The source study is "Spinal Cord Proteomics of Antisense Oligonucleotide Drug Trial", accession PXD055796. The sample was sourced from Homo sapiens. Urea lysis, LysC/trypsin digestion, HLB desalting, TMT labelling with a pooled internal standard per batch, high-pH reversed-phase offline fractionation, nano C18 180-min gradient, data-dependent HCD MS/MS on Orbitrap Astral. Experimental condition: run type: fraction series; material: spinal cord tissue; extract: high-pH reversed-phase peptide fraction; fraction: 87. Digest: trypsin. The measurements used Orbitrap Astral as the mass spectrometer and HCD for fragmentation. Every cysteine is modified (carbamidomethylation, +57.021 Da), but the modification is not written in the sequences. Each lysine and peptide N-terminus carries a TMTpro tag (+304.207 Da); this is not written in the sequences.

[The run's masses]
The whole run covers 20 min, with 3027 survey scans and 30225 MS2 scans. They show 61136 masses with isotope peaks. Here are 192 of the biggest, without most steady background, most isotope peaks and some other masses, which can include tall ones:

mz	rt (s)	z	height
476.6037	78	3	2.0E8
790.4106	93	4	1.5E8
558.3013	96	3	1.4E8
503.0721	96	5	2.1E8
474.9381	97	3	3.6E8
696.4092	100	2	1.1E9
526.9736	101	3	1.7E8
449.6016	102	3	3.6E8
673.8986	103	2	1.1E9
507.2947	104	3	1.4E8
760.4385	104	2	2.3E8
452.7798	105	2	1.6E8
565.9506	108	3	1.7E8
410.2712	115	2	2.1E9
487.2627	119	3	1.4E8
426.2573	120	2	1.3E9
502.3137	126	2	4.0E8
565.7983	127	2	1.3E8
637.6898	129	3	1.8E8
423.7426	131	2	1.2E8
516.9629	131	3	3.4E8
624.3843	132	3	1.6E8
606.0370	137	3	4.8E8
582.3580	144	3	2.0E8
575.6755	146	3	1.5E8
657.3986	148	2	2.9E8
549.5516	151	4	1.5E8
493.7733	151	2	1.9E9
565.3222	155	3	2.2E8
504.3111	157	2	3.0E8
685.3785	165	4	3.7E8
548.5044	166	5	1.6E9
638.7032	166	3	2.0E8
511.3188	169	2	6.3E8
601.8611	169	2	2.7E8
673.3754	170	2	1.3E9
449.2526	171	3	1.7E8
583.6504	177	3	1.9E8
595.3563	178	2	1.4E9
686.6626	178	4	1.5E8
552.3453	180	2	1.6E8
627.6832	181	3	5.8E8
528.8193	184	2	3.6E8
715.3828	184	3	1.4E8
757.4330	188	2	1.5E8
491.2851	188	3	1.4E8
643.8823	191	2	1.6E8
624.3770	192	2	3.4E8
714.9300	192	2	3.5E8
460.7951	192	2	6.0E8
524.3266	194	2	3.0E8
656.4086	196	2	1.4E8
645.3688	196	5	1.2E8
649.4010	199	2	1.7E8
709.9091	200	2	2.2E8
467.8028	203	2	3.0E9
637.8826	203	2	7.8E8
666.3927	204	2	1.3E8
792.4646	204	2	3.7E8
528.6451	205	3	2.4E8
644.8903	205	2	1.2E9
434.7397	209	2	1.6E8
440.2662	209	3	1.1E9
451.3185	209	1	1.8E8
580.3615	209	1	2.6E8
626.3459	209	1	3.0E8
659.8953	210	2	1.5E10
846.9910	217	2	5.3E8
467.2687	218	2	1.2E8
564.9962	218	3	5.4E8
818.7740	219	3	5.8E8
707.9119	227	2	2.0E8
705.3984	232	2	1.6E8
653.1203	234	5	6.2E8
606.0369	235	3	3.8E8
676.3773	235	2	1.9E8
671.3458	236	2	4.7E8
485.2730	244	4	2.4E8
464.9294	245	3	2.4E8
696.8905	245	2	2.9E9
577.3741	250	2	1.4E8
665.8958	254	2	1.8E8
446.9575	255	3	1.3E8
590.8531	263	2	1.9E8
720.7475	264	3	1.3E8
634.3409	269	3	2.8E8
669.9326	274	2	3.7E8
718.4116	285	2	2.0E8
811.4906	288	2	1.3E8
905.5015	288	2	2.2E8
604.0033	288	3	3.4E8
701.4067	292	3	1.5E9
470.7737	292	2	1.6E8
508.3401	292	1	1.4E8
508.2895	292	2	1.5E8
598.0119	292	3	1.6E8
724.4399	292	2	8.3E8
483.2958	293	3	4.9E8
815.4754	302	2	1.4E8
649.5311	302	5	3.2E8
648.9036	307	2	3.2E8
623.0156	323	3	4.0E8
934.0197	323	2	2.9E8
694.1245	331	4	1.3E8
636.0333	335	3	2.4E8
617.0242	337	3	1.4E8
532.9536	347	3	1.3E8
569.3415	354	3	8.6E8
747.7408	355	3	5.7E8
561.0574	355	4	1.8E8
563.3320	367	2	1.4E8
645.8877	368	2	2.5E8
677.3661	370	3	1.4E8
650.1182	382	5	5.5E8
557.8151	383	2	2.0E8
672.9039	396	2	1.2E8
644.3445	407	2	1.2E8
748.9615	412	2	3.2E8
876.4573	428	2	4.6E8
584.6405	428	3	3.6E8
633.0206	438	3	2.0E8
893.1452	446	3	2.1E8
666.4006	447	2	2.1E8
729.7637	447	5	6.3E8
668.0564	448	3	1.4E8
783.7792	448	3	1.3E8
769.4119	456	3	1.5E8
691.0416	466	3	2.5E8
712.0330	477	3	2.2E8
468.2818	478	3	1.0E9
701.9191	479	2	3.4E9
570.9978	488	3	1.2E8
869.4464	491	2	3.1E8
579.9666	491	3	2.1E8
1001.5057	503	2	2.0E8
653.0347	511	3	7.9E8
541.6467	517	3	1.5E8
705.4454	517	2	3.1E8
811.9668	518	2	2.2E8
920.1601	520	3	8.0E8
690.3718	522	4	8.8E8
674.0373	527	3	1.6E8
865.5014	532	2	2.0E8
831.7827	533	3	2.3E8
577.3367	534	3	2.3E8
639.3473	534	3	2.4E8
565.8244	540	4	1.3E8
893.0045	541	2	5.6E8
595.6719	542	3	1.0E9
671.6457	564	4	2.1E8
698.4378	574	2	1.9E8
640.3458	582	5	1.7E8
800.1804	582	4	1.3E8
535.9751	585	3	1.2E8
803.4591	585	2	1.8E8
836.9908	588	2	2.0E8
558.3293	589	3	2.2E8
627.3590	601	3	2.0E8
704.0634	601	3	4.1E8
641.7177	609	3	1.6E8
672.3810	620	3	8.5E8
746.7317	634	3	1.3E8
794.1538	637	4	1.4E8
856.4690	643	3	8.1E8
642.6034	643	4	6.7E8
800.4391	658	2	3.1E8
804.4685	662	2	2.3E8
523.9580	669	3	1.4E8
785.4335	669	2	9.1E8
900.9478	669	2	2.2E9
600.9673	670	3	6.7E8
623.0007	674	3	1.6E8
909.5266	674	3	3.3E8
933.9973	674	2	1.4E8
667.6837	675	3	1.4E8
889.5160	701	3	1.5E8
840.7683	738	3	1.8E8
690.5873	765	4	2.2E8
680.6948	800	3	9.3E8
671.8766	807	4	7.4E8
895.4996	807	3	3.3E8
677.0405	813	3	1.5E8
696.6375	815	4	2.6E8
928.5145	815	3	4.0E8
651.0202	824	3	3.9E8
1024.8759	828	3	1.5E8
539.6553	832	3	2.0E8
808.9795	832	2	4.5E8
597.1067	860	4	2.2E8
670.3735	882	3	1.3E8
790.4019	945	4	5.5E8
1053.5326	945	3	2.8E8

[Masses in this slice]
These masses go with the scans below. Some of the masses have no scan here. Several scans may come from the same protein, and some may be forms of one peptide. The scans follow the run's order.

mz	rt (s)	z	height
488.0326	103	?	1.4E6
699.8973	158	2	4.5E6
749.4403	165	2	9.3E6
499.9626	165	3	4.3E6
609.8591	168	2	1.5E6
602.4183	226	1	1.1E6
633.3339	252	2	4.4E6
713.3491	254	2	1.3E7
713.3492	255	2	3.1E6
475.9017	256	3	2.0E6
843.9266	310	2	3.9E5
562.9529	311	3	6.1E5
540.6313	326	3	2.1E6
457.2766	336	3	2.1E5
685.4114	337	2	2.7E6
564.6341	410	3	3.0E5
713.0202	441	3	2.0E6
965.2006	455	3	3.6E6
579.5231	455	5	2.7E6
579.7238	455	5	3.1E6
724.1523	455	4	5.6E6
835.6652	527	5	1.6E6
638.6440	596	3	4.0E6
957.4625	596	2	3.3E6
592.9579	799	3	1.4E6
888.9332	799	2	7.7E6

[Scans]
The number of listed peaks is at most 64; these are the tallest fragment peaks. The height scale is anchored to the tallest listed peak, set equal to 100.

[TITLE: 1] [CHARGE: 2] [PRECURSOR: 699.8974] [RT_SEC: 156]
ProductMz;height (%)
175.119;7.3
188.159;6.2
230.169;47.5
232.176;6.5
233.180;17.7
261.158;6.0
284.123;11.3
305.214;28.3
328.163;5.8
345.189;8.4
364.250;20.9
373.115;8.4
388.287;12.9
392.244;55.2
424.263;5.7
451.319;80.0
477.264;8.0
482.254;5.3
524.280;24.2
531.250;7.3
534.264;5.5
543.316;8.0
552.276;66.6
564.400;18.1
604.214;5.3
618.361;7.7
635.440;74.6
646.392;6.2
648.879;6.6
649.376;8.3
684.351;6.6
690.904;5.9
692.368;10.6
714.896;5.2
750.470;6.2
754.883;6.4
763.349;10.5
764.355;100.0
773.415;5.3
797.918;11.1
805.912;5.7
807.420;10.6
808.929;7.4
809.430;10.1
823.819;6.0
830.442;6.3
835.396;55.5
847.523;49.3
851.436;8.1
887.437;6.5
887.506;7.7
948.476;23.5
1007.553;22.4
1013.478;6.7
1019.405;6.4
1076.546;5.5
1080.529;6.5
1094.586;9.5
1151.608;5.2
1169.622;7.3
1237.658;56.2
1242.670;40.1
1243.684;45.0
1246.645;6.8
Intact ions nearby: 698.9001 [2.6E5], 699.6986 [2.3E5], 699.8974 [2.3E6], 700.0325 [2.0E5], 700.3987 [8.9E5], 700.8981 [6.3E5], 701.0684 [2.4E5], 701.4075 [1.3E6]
Best hit: SCPDAIK (0.99)
Peak labels:
mz,ion
764.355,b4
451.319,y1
635.440,y3
552.276,b2
835.396,b5
392.244,b1
847.523,y5
305.214,cleaved tag
524.280,a2
948.476,b6
1007.553,y6
364.250,a1
564.400,y2
284.123,internal PDA
373.115,internal CPD
750.470,y4
424.263,y5 2+
534.264,b2-H2O

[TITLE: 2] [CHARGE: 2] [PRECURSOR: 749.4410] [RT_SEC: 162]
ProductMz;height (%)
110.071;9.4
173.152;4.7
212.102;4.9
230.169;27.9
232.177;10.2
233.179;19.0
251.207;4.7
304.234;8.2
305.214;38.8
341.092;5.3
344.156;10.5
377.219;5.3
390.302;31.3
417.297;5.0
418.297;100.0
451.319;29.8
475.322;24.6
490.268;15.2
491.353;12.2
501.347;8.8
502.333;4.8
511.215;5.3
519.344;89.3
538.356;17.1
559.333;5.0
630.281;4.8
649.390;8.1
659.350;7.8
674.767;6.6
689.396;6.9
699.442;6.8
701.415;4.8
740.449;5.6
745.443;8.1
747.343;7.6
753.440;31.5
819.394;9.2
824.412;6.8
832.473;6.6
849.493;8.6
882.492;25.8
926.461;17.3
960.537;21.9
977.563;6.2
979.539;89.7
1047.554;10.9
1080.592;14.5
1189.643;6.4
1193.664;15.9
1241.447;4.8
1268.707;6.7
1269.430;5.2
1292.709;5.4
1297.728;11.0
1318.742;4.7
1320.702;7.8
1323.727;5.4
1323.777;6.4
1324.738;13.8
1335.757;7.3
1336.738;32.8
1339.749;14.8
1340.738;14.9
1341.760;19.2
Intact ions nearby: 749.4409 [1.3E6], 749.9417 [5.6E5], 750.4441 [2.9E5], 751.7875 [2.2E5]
Best hit: LTPESQSK (0.99)
Peak labels:
mz,ion
418.297,b1
979.539,y6
519.344,b2
305.214,cleaved tag
753.440,y4
390.302,a1
451.319,y1
882.492,y5
960.537,b6
538.356,y2
490.268,y6 2+
1080.592,y7
491.353,a2
1047.554,b7
649.390,y3-NH3
745.443,b4
832.473,b5
740.449,parent-H2O 2+
377.219,y4 2+

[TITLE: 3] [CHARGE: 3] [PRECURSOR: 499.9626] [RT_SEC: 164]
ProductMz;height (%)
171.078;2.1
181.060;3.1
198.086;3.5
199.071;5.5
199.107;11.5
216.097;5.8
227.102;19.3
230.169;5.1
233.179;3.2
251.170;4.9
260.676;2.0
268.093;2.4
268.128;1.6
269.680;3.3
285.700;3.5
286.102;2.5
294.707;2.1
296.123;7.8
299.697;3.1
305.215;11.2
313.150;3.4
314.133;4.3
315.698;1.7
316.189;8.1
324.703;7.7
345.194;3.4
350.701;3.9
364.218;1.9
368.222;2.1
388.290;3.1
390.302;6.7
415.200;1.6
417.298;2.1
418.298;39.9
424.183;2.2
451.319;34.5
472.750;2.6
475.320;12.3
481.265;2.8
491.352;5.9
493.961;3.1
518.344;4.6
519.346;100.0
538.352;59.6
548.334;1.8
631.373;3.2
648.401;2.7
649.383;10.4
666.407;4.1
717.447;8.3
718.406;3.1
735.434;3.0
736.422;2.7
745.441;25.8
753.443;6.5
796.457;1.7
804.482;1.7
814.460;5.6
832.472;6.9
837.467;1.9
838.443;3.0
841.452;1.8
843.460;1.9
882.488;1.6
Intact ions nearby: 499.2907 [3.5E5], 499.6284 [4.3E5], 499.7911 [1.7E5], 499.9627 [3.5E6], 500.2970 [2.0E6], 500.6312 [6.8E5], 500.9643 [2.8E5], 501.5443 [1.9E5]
Same neutral mass as scan 2, at another charge and at about the same time. The peaks in common include that scan's b1, b2, b4, b5, y1, y2, y4 and y5.
Best hit: LTPESQSK (0.99)
Peak labels:
mz,ion
519.346,b2
538.352,y2
418.298,b1
451.319,y1
745.441,b4
227.102,internal PE
199.107,internal TP
305.215,cleaved tag
649.383,y3-NH3
717.447,a4
296.123,internal PES-H2O
324.703,y3-H2O 2+
832.472,b5
390.302,a1
753.443,y4
491.352,a2
216.097,internal SQ
814.460,b5-H2O
314.133,internal PES
666.407,y3
198.086,internal SQ-H2O
269.680,y2 2+
493.961,parent-H2O 3+
735.434,y4-H2O
481.265,y6-H2O 2+
648.401,y3-H2O
736.422,y4-NH3
368.222,y4-H2O 2+
260.676,y2-H2O 2+
804.482,a5
882.488,y5

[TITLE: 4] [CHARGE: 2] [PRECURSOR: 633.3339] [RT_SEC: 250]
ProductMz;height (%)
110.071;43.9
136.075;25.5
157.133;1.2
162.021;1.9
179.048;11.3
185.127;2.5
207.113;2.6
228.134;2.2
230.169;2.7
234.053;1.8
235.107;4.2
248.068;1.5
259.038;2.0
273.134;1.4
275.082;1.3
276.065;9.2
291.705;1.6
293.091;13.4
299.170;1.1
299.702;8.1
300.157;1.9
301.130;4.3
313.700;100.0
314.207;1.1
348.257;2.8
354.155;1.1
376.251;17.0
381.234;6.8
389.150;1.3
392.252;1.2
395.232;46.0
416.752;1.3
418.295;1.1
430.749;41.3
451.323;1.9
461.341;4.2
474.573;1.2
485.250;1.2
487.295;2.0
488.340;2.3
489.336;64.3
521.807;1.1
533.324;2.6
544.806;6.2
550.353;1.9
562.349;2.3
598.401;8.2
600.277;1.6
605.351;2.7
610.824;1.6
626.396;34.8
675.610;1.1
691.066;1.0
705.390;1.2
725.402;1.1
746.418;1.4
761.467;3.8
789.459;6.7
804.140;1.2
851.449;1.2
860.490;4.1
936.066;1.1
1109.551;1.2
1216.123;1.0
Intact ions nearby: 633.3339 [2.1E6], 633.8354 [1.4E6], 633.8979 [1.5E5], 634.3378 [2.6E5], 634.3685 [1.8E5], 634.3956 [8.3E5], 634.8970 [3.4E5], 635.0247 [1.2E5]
Best hit: AIHYALNC (0.99)
Peak labels:
mz,ion
489.336,b2
395.232,b4 2+
110.071,Imm-H
430.749,b5 2+
626.396,b3
136.075,Imm-Y
376.251,b1
293.091,y2
179.048,y1
276.065,y2-NH3
598.401,a3
789.459,b4
301.130,internal HY
461.341,a2
235.107,internal YA
860.490,b5
761.467,a4
348.257,a1
207.113,internal YA-CO
185.127,internal AL
228.134,internal LN
487.295,b6 2+
273.134,internal HY-CO
389.150,y3-NH3
275.082,y2-H2O
157.133,internal AL-CO
485.250,internal IHYA
299.170,internal ALN

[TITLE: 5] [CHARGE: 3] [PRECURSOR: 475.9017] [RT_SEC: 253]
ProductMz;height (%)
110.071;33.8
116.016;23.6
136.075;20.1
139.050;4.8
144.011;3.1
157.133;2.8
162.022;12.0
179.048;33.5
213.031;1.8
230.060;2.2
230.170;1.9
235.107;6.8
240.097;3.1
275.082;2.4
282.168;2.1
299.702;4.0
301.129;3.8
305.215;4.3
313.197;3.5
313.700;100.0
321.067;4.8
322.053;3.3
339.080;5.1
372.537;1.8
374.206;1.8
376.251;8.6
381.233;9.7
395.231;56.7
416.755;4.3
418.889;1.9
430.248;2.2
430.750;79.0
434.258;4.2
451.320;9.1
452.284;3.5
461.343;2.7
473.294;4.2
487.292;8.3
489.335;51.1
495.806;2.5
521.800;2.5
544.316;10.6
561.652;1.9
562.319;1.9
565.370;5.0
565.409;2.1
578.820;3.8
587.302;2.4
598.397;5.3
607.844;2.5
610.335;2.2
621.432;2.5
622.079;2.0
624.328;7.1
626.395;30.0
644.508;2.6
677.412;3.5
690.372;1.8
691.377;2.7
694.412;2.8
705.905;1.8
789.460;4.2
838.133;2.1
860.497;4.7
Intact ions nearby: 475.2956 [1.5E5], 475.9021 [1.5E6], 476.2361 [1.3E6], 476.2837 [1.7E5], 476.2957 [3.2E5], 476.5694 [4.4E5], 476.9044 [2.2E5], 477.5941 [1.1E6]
Relative to scan 4, the neutral mass is about 160.03 Da heavier. Recurring here: scan 4's b2, b3, b4, b4 2+, b5, b5 2+, b6 2+ and y1.
Best hit: AIHYALNCC (0.99)
Peak labels:
mz,ion
313.700,b3 2+
430.750,b5 2+
395.231,b4 2+
489.335,b2
110.071,Imm-H
179.048,y1
626.395,b3
136.075,Imm-Y
544.316,b7 2+
376.251,b1
487.292,b6 2+
624.328,b8 2+
235.107,internal YA
598.397,a3
339.080,y2
321.067,y2-H2O
860.497,b5
305.215,cleaved tag
789.460,b4
301.129,internal HY
461.343,a2
275.082,internal NC

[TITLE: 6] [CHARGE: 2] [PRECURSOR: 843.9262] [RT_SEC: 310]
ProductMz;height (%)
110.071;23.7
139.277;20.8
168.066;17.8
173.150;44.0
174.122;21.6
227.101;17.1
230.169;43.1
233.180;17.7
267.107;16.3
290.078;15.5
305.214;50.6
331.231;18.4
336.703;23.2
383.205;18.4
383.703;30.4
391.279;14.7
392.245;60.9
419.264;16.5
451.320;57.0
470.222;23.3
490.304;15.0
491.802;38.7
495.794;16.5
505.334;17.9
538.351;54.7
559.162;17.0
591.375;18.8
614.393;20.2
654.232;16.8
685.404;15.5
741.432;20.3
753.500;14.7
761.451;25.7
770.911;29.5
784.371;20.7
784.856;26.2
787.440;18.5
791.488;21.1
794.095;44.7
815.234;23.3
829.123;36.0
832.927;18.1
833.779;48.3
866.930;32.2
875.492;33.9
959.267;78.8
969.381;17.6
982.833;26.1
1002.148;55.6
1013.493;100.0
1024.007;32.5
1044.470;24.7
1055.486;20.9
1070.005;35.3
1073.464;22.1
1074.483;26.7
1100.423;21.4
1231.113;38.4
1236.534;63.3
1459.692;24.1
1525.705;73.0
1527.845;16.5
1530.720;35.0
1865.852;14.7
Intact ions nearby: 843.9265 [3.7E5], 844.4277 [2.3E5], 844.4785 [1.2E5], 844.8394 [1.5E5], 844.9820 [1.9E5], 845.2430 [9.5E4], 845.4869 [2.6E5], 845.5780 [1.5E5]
Best hit: SMCENFYK (0.90)
Peak labels:
mz,ion
1236.534,b7
392.245,b1
451.320,y1
305.214,cleaved tag
875.492,y4
761.451,y3
1073.464,b6

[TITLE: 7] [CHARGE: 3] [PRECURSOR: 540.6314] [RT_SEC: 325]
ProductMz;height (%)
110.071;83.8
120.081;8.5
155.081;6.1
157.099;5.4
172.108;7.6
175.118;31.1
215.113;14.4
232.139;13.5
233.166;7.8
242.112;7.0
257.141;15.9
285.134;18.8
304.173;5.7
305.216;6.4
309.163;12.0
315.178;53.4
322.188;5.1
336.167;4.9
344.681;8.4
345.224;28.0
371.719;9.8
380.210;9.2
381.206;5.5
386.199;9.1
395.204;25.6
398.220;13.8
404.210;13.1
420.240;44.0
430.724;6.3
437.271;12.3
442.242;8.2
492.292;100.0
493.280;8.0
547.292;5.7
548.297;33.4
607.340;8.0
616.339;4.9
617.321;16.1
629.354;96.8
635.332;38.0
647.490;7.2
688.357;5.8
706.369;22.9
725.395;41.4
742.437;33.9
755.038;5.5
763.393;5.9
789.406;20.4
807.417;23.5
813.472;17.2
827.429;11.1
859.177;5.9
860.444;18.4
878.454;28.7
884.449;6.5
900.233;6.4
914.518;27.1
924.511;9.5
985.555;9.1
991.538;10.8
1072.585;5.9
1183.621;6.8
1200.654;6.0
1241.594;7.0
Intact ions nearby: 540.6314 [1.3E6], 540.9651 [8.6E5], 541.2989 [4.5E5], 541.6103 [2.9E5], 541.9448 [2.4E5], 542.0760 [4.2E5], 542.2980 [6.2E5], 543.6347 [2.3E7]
Best hit: DQSATALHFLGR (0.99)
Peak labels:
mz,ion
492.292,y4
629.354,y5
110.071,Imm-H
315.178,y5 2+
420.240,b1
635.332,b3
742.437,y6
548.297,b2
175.118,y1
878.454,b6
345.224,y3
914.518,y8
807.417,b5
706.369,b4
789.406,b5-H2O
285.134,internal HF
860.444,b6-H2O
813.472,y7
617.321,b3-H2O
257.141,internal HF-CO
215.113,y2-NH3
398.220,internal LHF
232.139,y2
991.538,b7
371.719,y6 2+
985.555,y9
120.081,Imm-F
493.280,y9 2+
607.340,a3
1183.621,y11-NH3
305.216,cleaved tag
1200.654,y11
1072.585,y10
688.357,b4-H2O
322.188,internal ALH

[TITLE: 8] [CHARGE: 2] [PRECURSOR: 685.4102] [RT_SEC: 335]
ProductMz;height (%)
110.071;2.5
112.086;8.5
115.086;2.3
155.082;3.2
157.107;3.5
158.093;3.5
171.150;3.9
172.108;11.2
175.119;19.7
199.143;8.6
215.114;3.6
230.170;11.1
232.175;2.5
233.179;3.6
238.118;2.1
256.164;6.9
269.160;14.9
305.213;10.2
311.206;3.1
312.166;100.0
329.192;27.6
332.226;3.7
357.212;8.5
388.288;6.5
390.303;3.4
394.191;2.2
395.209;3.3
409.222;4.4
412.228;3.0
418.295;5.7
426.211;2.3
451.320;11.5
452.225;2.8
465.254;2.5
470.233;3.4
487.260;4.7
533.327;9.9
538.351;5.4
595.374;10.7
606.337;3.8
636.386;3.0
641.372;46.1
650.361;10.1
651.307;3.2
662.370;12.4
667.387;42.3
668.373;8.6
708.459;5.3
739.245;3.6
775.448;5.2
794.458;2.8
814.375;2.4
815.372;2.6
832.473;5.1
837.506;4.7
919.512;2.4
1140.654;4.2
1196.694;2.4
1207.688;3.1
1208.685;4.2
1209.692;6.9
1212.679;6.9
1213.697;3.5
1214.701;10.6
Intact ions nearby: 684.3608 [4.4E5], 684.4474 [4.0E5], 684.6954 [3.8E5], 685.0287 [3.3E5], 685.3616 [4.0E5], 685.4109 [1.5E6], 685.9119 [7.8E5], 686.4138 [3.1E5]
Best hit: LDELGSK (0.90)
Peak labels:
mz,ion
662.370,b3
451.320,y1
595.374,y3
305.213,cleaved tag
533.327,b2
418.295,b1
538.351,y2
708.459,y4
775.448,b4
832.473,b5
837.506,y5
390.303,a1
919.512,b6

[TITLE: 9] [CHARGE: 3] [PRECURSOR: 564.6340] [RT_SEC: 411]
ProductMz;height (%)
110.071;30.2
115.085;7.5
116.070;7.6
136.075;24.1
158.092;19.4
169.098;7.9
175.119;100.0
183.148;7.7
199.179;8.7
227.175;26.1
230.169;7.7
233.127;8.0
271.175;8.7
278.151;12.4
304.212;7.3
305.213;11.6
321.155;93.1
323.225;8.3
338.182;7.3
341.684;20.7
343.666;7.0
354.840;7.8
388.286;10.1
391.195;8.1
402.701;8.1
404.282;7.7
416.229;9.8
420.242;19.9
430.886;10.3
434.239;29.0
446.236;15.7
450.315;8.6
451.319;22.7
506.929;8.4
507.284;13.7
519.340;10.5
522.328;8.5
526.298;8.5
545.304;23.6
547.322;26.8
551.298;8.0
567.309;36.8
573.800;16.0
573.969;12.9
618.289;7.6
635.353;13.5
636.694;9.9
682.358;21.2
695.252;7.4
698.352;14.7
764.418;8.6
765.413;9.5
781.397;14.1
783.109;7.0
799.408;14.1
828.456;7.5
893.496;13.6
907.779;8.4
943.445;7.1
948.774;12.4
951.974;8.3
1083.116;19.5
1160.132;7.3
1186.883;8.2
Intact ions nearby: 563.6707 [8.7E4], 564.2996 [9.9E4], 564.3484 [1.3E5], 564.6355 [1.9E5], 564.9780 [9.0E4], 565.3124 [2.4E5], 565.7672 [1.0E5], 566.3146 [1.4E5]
Best hit: DFMTPLHVAAER with an M+1 precursor (0.99)
Peak labels:
mz,ion
175.119,y1
567.309,b2
110.071,Imm-H
545.304,y5
682.358,y6
341.684,y6 2+
420.242,b1
158.092,y1-NH3
573.800,b7 2+
446.236,y4
698.352,b3
305.213,cleaved tag

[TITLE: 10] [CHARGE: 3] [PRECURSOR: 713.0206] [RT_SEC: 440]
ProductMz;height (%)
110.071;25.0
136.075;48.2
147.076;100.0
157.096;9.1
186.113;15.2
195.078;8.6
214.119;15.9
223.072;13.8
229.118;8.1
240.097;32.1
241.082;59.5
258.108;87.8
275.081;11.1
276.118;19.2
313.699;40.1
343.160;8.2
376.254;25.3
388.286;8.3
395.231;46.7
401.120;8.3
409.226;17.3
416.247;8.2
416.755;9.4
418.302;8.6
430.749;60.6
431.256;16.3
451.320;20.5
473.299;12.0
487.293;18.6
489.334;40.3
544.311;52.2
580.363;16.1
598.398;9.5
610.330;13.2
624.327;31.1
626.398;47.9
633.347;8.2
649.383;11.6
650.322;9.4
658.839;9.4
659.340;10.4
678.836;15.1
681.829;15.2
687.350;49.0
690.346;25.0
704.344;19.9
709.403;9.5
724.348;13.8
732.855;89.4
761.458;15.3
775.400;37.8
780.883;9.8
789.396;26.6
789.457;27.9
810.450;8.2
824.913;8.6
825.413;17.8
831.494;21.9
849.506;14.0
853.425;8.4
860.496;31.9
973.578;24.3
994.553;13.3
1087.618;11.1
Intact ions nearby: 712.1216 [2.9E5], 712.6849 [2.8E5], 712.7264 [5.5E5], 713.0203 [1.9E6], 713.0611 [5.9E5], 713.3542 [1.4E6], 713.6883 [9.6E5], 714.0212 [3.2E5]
Against scan 5, the neutral mass is about 711.36 Da heavier. Shared peaks include that scan's b3 2+, b4, b4 2+, b5, b5 2+, b6 2+, b7 2+ and b8 2+.
Best hit: AIHYALNCCGLAGGVEQ (0.99)
Peak labels:
mz,ion
147.076,y1
732.855,b10 2+
258.108,y2-H2O
430.749,b5 2+
544.311,b7 2+
136.075,Imm-Y
626.398,b3
395.231,b4 2+
489.334,b2
313.699,b3 2+
860.496,b5
624.327,b8 2+
789.457,b4
789.396,b11 2+
376.254,b1
110.071,Imm-H
973.578,b6
704.344,b9 2+
276.118,y2
487.293,b6 2+
214.119,internal GGV
761.458,a4
724.348,b10-NH3 2+
1087.618,b7
275.081,internal NC
780.883,b11-NH3 2+
598.398,a3
157.096,internal GV
824.913,b12 2+
853.425,b13 2+
343.160,internal GGVE
229.118,internal VE

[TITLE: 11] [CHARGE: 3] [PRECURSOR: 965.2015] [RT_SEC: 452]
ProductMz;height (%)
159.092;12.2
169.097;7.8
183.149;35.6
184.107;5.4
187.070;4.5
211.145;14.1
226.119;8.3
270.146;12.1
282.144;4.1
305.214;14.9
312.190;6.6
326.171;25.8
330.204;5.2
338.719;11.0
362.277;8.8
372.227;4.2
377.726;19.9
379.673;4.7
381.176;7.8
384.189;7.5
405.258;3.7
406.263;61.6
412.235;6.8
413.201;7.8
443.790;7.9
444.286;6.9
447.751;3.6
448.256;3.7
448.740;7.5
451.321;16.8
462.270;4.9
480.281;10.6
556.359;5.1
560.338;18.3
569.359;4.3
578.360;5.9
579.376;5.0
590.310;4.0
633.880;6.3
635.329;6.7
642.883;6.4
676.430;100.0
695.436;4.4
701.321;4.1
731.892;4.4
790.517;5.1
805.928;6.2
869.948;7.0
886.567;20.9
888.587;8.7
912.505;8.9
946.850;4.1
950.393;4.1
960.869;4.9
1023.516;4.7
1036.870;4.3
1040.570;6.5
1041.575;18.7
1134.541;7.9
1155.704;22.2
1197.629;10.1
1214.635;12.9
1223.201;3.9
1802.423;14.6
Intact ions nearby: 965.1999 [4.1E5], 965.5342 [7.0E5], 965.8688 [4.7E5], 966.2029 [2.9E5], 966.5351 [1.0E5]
Best hit: TPGPPSAQSSPIDAQPATPLPQK (0.90)
Peak labels:
mz,ion
676.430,y3
406.263,b1
183.149,internal PI-CO
326.171,internal PID
1155.704,y8
886.567,y5
560.338,b3
451.321,y1
305.214,cleaved tag
211.145,internal PI
1214.635,b10
270.146,internal PAT
338.719,y3 2+
480.281,internal PATPL
912.505,b7
226.119,internal QP
443.790,y5 2+
169.097,internal PA
413.201,internal SPID
384.189,internal PSAQ
312.190,internal TPL
1040.570,b8
633.880,y9-NH3 2+
578.360,y8 2+
330.204,y3-NH3 2+
579.376,y2
187.070,internal DA
569.359,y8-H2O 2+
282.144,internal PPS

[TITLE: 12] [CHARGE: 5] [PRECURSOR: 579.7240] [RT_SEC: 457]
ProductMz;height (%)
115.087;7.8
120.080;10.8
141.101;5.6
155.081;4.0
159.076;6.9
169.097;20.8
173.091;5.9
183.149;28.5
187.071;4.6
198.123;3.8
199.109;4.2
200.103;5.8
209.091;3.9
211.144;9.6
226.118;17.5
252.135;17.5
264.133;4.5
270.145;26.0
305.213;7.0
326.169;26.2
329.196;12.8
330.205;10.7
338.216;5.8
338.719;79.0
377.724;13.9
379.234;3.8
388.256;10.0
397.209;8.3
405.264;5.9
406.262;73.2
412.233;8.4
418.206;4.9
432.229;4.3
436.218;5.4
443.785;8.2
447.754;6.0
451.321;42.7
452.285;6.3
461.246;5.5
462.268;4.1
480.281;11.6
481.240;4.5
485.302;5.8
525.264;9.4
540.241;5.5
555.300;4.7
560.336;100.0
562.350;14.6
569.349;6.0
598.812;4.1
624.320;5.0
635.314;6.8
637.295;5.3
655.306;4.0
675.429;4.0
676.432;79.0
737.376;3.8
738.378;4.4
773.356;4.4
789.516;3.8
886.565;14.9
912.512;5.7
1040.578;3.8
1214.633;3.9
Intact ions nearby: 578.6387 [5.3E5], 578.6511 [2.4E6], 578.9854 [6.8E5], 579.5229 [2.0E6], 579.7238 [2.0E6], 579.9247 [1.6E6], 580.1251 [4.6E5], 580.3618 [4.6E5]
Best hit: TPGPPSAQSSPIDAQPATPLPQK with an M+1 precursor (0.90)
Peak labels:
mz,ion
560.336,b3
338.719,y3 2+
676.432,y3
406.262,b1
451.321,y1
183.149,internal PI-CO
326.169,internal PID
270.145,internal PAT
169.097,internal PA
226.118,internal QP
252.135,internal PGP
886.565,y5
562.350,y2-NH3
480.281,internal PATPL
330.205,y3-NH3 2+
211.144,internal PI
525.264,internal PIDAQ
397.209,internal PIDA
443.785,y5 2+
305.213,cleaved tag
159.076,internal SA
569.349,y8-H2O 2+
173.091,internal AT
485.302,b2-H2O
200.103,internal AQ
912.512,b7
141.101,internal PA-CO
436.218,internal PGPPS
187.071,internal DA
481.240,internal PPSAQ
199.109,internal TP
155.081,internal PG
1214.633,b10
198.123,internal QP-CO
789.516,y4
1040.578,b8

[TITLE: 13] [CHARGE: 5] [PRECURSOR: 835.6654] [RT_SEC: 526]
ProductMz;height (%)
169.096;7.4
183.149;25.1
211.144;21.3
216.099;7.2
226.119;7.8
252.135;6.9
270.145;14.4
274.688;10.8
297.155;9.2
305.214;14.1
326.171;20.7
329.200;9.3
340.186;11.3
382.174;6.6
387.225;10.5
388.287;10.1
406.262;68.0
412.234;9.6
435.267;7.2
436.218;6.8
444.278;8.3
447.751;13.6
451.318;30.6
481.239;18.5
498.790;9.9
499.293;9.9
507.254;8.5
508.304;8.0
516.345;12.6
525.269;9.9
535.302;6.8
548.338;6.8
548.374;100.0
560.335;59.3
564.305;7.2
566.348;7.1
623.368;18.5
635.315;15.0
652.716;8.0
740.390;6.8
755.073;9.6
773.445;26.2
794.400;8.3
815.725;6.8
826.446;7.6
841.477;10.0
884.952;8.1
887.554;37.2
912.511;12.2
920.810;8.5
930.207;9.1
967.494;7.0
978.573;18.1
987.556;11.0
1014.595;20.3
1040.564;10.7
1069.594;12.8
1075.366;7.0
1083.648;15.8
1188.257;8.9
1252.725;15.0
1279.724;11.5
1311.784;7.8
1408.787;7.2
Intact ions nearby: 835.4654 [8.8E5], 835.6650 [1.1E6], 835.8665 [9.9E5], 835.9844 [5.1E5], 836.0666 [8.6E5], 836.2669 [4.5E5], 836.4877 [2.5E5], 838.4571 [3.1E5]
Best hit: TPGPPSAQSSPIDAQPATPLPQKDPAQPLEPK with an M+1 precursor (0.90)
Peak labels:
mz,ion
548.374,y2
406.262,b1
560.335,b3
887.554,y5
451.318,y1
773.445,internal PQKD
183.149,internal PI-CO
211.144,internal PI
326.171,internal PID
481.239,internal PPSAQ
978.573,y12 2+
1083.648,y14 2+
270.145,internal PAT
305.214,cleaved tag
912.511,b7
340.186,internal PLE
274.688,y2 2+
1040.564,b8
841.477,b6
525.269,internal PIDAQ
297.155,internal AQP
507.254,internal PGPPSA
444.278,y5 2+
652.716,y12 3+
508.304,y6 2+
226.119,internal QP
169.096,internal PA
216.099,internal QS
435.267,y5-H2O 2+
252.135,internal PGP
436.218,internal PGPPS
548.338,internal KD

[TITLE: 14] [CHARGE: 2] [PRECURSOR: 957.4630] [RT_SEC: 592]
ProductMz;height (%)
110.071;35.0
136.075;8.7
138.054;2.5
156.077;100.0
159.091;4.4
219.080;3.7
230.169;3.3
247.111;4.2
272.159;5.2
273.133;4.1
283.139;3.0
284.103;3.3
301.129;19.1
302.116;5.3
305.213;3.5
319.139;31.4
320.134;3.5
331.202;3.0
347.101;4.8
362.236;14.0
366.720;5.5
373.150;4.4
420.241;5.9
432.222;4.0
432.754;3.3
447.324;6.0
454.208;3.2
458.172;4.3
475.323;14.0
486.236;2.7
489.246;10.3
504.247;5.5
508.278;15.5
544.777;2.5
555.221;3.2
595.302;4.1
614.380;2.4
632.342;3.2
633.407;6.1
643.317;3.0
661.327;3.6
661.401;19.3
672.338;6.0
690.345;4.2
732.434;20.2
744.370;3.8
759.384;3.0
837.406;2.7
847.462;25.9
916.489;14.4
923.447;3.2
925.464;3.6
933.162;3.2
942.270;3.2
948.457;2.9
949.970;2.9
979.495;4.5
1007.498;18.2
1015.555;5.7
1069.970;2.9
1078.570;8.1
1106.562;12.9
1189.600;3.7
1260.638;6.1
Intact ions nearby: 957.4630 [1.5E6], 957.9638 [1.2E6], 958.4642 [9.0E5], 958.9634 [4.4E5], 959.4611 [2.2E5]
Best hit: GLWADCVM(+15.99)ATGLYH (0.99)
Peak labels:
mz,ion
156.077,y1
110.071,Imm-H
319.139,y2
847.462,b5
732.434,b4
661.401,b3
301.129,y2-H2O
1007.498,b6
475.323,b2
362.236,b1
1106.562,b7
489.246,y4
136.075,Imm-Y
1078.570,a7
633.407,a3
1260.638,b9-CH4SO
447.324,a2
272.159,internal TGL
347.101,internal ADC
979.495,a6
373.150,internal WAD
159.091,Imm-W
247.111,internal VM(+15.99)
432.222,y3
744.370,y7-CH4SO
219.080,internal M(+15.99)A
1189.600,b8-CH4SO
661.327,y6
925.464,parent-CH4SO 2+
305.213,cleaved tag
643.317,y6-H2O
948.457,parent-H2O 2+
486.236,internal LWAD

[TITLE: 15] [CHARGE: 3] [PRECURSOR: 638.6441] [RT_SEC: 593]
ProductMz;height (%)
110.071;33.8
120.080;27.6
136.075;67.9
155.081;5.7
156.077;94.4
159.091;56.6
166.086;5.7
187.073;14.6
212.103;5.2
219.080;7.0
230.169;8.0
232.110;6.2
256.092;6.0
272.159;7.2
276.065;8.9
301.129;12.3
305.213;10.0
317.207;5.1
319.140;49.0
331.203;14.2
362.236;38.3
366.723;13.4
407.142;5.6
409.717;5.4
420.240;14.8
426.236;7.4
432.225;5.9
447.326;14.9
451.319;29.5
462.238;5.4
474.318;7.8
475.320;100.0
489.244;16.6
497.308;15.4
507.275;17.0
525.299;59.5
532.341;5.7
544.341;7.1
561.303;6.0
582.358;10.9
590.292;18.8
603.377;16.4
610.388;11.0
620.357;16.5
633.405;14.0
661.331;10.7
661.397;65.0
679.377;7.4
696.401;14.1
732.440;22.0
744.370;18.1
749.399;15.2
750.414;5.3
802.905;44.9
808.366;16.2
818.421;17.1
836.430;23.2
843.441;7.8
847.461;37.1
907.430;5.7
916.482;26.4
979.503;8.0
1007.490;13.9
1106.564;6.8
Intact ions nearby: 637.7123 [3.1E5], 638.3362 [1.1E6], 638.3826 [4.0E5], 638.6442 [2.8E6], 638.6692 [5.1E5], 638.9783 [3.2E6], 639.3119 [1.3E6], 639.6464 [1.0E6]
The same neutral mass as scan 14, at another charge and at about the same time. Recurring here: scan 14's b5, b6, b7, y1, y2, y3, y4 and y6.
Best hit: GLWADCVM(+15.99)ATGLYH (0.99)
Peak labels:
mz,ion
475.320,b2
156.077,y1
136.075,Imm-Y
661.397,b3
159.091,Imm-W
319.140,y2
362.236,b1
847.461,b5
110.071,Imm-H
732.440,b4
590.292,y5
744.370,y7-CH4SO
489.244,y4
808.366,y7
447.326,a2
633.405,a3
1007.490,b6
301.129,y2-H2O
661.331,y6
305.213,cleaved tag
276.065,internal DC
979.503,a6
272.159,internal TGL
219.080,internal M(+15.99)A
1106.564,b7
432.225,y3
907.430,y8
407.142,internal CVM(+15.99)

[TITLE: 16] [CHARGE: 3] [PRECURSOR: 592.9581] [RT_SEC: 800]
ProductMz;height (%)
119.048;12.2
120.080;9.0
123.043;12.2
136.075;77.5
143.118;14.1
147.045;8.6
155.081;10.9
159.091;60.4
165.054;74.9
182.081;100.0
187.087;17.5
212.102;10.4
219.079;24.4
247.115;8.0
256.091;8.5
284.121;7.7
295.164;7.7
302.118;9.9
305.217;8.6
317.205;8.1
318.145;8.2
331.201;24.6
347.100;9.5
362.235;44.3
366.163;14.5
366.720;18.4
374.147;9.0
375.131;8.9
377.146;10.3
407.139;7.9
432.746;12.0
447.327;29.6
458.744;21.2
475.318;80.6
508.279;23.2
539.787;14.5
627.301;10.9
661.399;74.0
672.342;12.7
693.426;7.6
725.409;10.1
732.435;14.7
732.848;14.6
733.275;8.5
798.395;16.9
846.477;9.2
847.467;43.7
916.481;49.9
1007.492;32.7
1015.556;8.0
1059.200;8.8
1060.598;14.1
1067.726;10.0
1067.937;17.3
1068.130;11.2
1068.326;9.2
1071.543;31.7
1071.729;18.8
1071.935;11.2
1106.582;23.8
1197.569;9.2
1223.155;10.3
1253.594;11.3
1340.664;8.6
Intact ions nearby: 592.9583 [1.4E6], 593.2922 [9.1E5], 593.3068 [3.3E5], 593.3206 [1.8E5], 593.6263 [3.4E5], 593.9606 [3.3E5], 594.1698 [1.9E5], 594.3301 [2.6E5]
Against scan 15, this peptide measures about 137.06 Da lighter. Recurring here: scan 15's b1, b2, b3, b4, b5 and b6. Shifted by that mass: that scan's y2 to 182.081 (y1 here), y3 to 295.164 (y2 here).
Best hit: GLWADCVM(+15.99)ATGLY (0.99)
Peak labels:
mz,ion
182.081,y1
475.318,b2
136.075,Imm-Y
661.399,b3
159.091,Imm-W
362.235,b1
847.467,b5
1007.492,b6
447.327,a2
219.079,internal M(+15.99)A
732.435,b4
1253.594,b8
377.146,internal M(+15.99)ATG
347.100,internal ADC
375.131,internal DCV
318.145,internal VM(+15.99)A
407.139,internal CVM(+15.99)
295.164,y2

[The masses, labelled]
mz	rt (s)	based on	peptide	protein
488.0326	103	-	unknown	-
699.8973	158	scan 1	SCPDAIK	CD9
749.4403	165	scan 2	LTPESQSK	SYNJ1
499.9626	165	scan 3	LTPESQSK	SYNJ1
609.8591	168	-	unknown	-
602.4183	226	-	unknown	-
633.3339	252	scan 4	AIHYALNC	CD9
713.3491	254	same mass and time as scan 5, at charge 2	AIHYALNCC	CD9
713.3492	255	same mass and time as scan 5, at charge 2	AIHYALNCC	CD9
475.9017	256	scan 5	AIHYALNCC	CD9
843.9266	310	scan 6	SMCENFYK	SYNJ1
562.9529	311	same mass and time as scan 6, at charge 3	SMCENFYK	SYNJ1
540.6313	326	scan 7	DQSATALHFLGR	AGT
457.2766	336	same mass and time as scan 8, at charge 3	LDELGSK	CLDN11
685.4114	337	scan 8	LDELGSK	CLDN11
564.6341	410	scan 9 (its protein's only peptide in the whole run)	DFMTPLHVAAER with an M+1 precursor	TNKS (rests on one peptide)
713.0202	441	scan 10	AIHYALNCCGLAGGVEQ	CD9
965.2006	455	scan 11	TPGPPSAQSSPIDAQPATPLPQK	SYNJ1
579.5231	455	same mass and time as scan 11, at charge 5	TPGPPSAQSSPIDAQPATPLPQK	SYNJ1
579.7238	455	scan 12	TPGPPSAQSSPIDAQPATPLPQK with an M+1 precursor	SYNJ1
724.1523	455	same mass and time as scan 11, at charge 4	TPGPPSAQSSPIDAQPATPLPQK	SYNJ1
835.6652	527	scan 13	TPGPPSAQSSPIDAQPATPLPQKDPAQPLEPK with an M+1 precursor	SYNJ1
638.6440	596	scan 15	GLWADCVM(+15.99)ATGLYH	CLDN11
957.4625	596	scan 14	GLWADCVM(+15.99)ATGLYH	CLDN11
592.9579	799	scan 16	GLWADCVM(+15.99)ATGLY	CLDN11
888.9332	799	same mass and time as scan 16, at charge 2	GLWADCVM(+15.99)ATGLY	CLDN11

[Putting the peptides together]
- Scans 1, 4, 5 and 10: 4 peptides of CD9 antigen (CD9, P21926). These scans cover residues 145-161 and 180-186 of its 228 residues.
- Scans 2, 3, 6, 11, 12 and 13: 4 peptides of Synaptojanin-1 (SYNJ1, O43426). These scans cover residues 519-526, 1075-1106 and 1219-1226 of its 1573 residues.
- Scans 8, 14, 15 and 16: 3 peptides of Claudin-11 (CLDN11, O75508). These scans cover residues 44-64 of its 207 residues.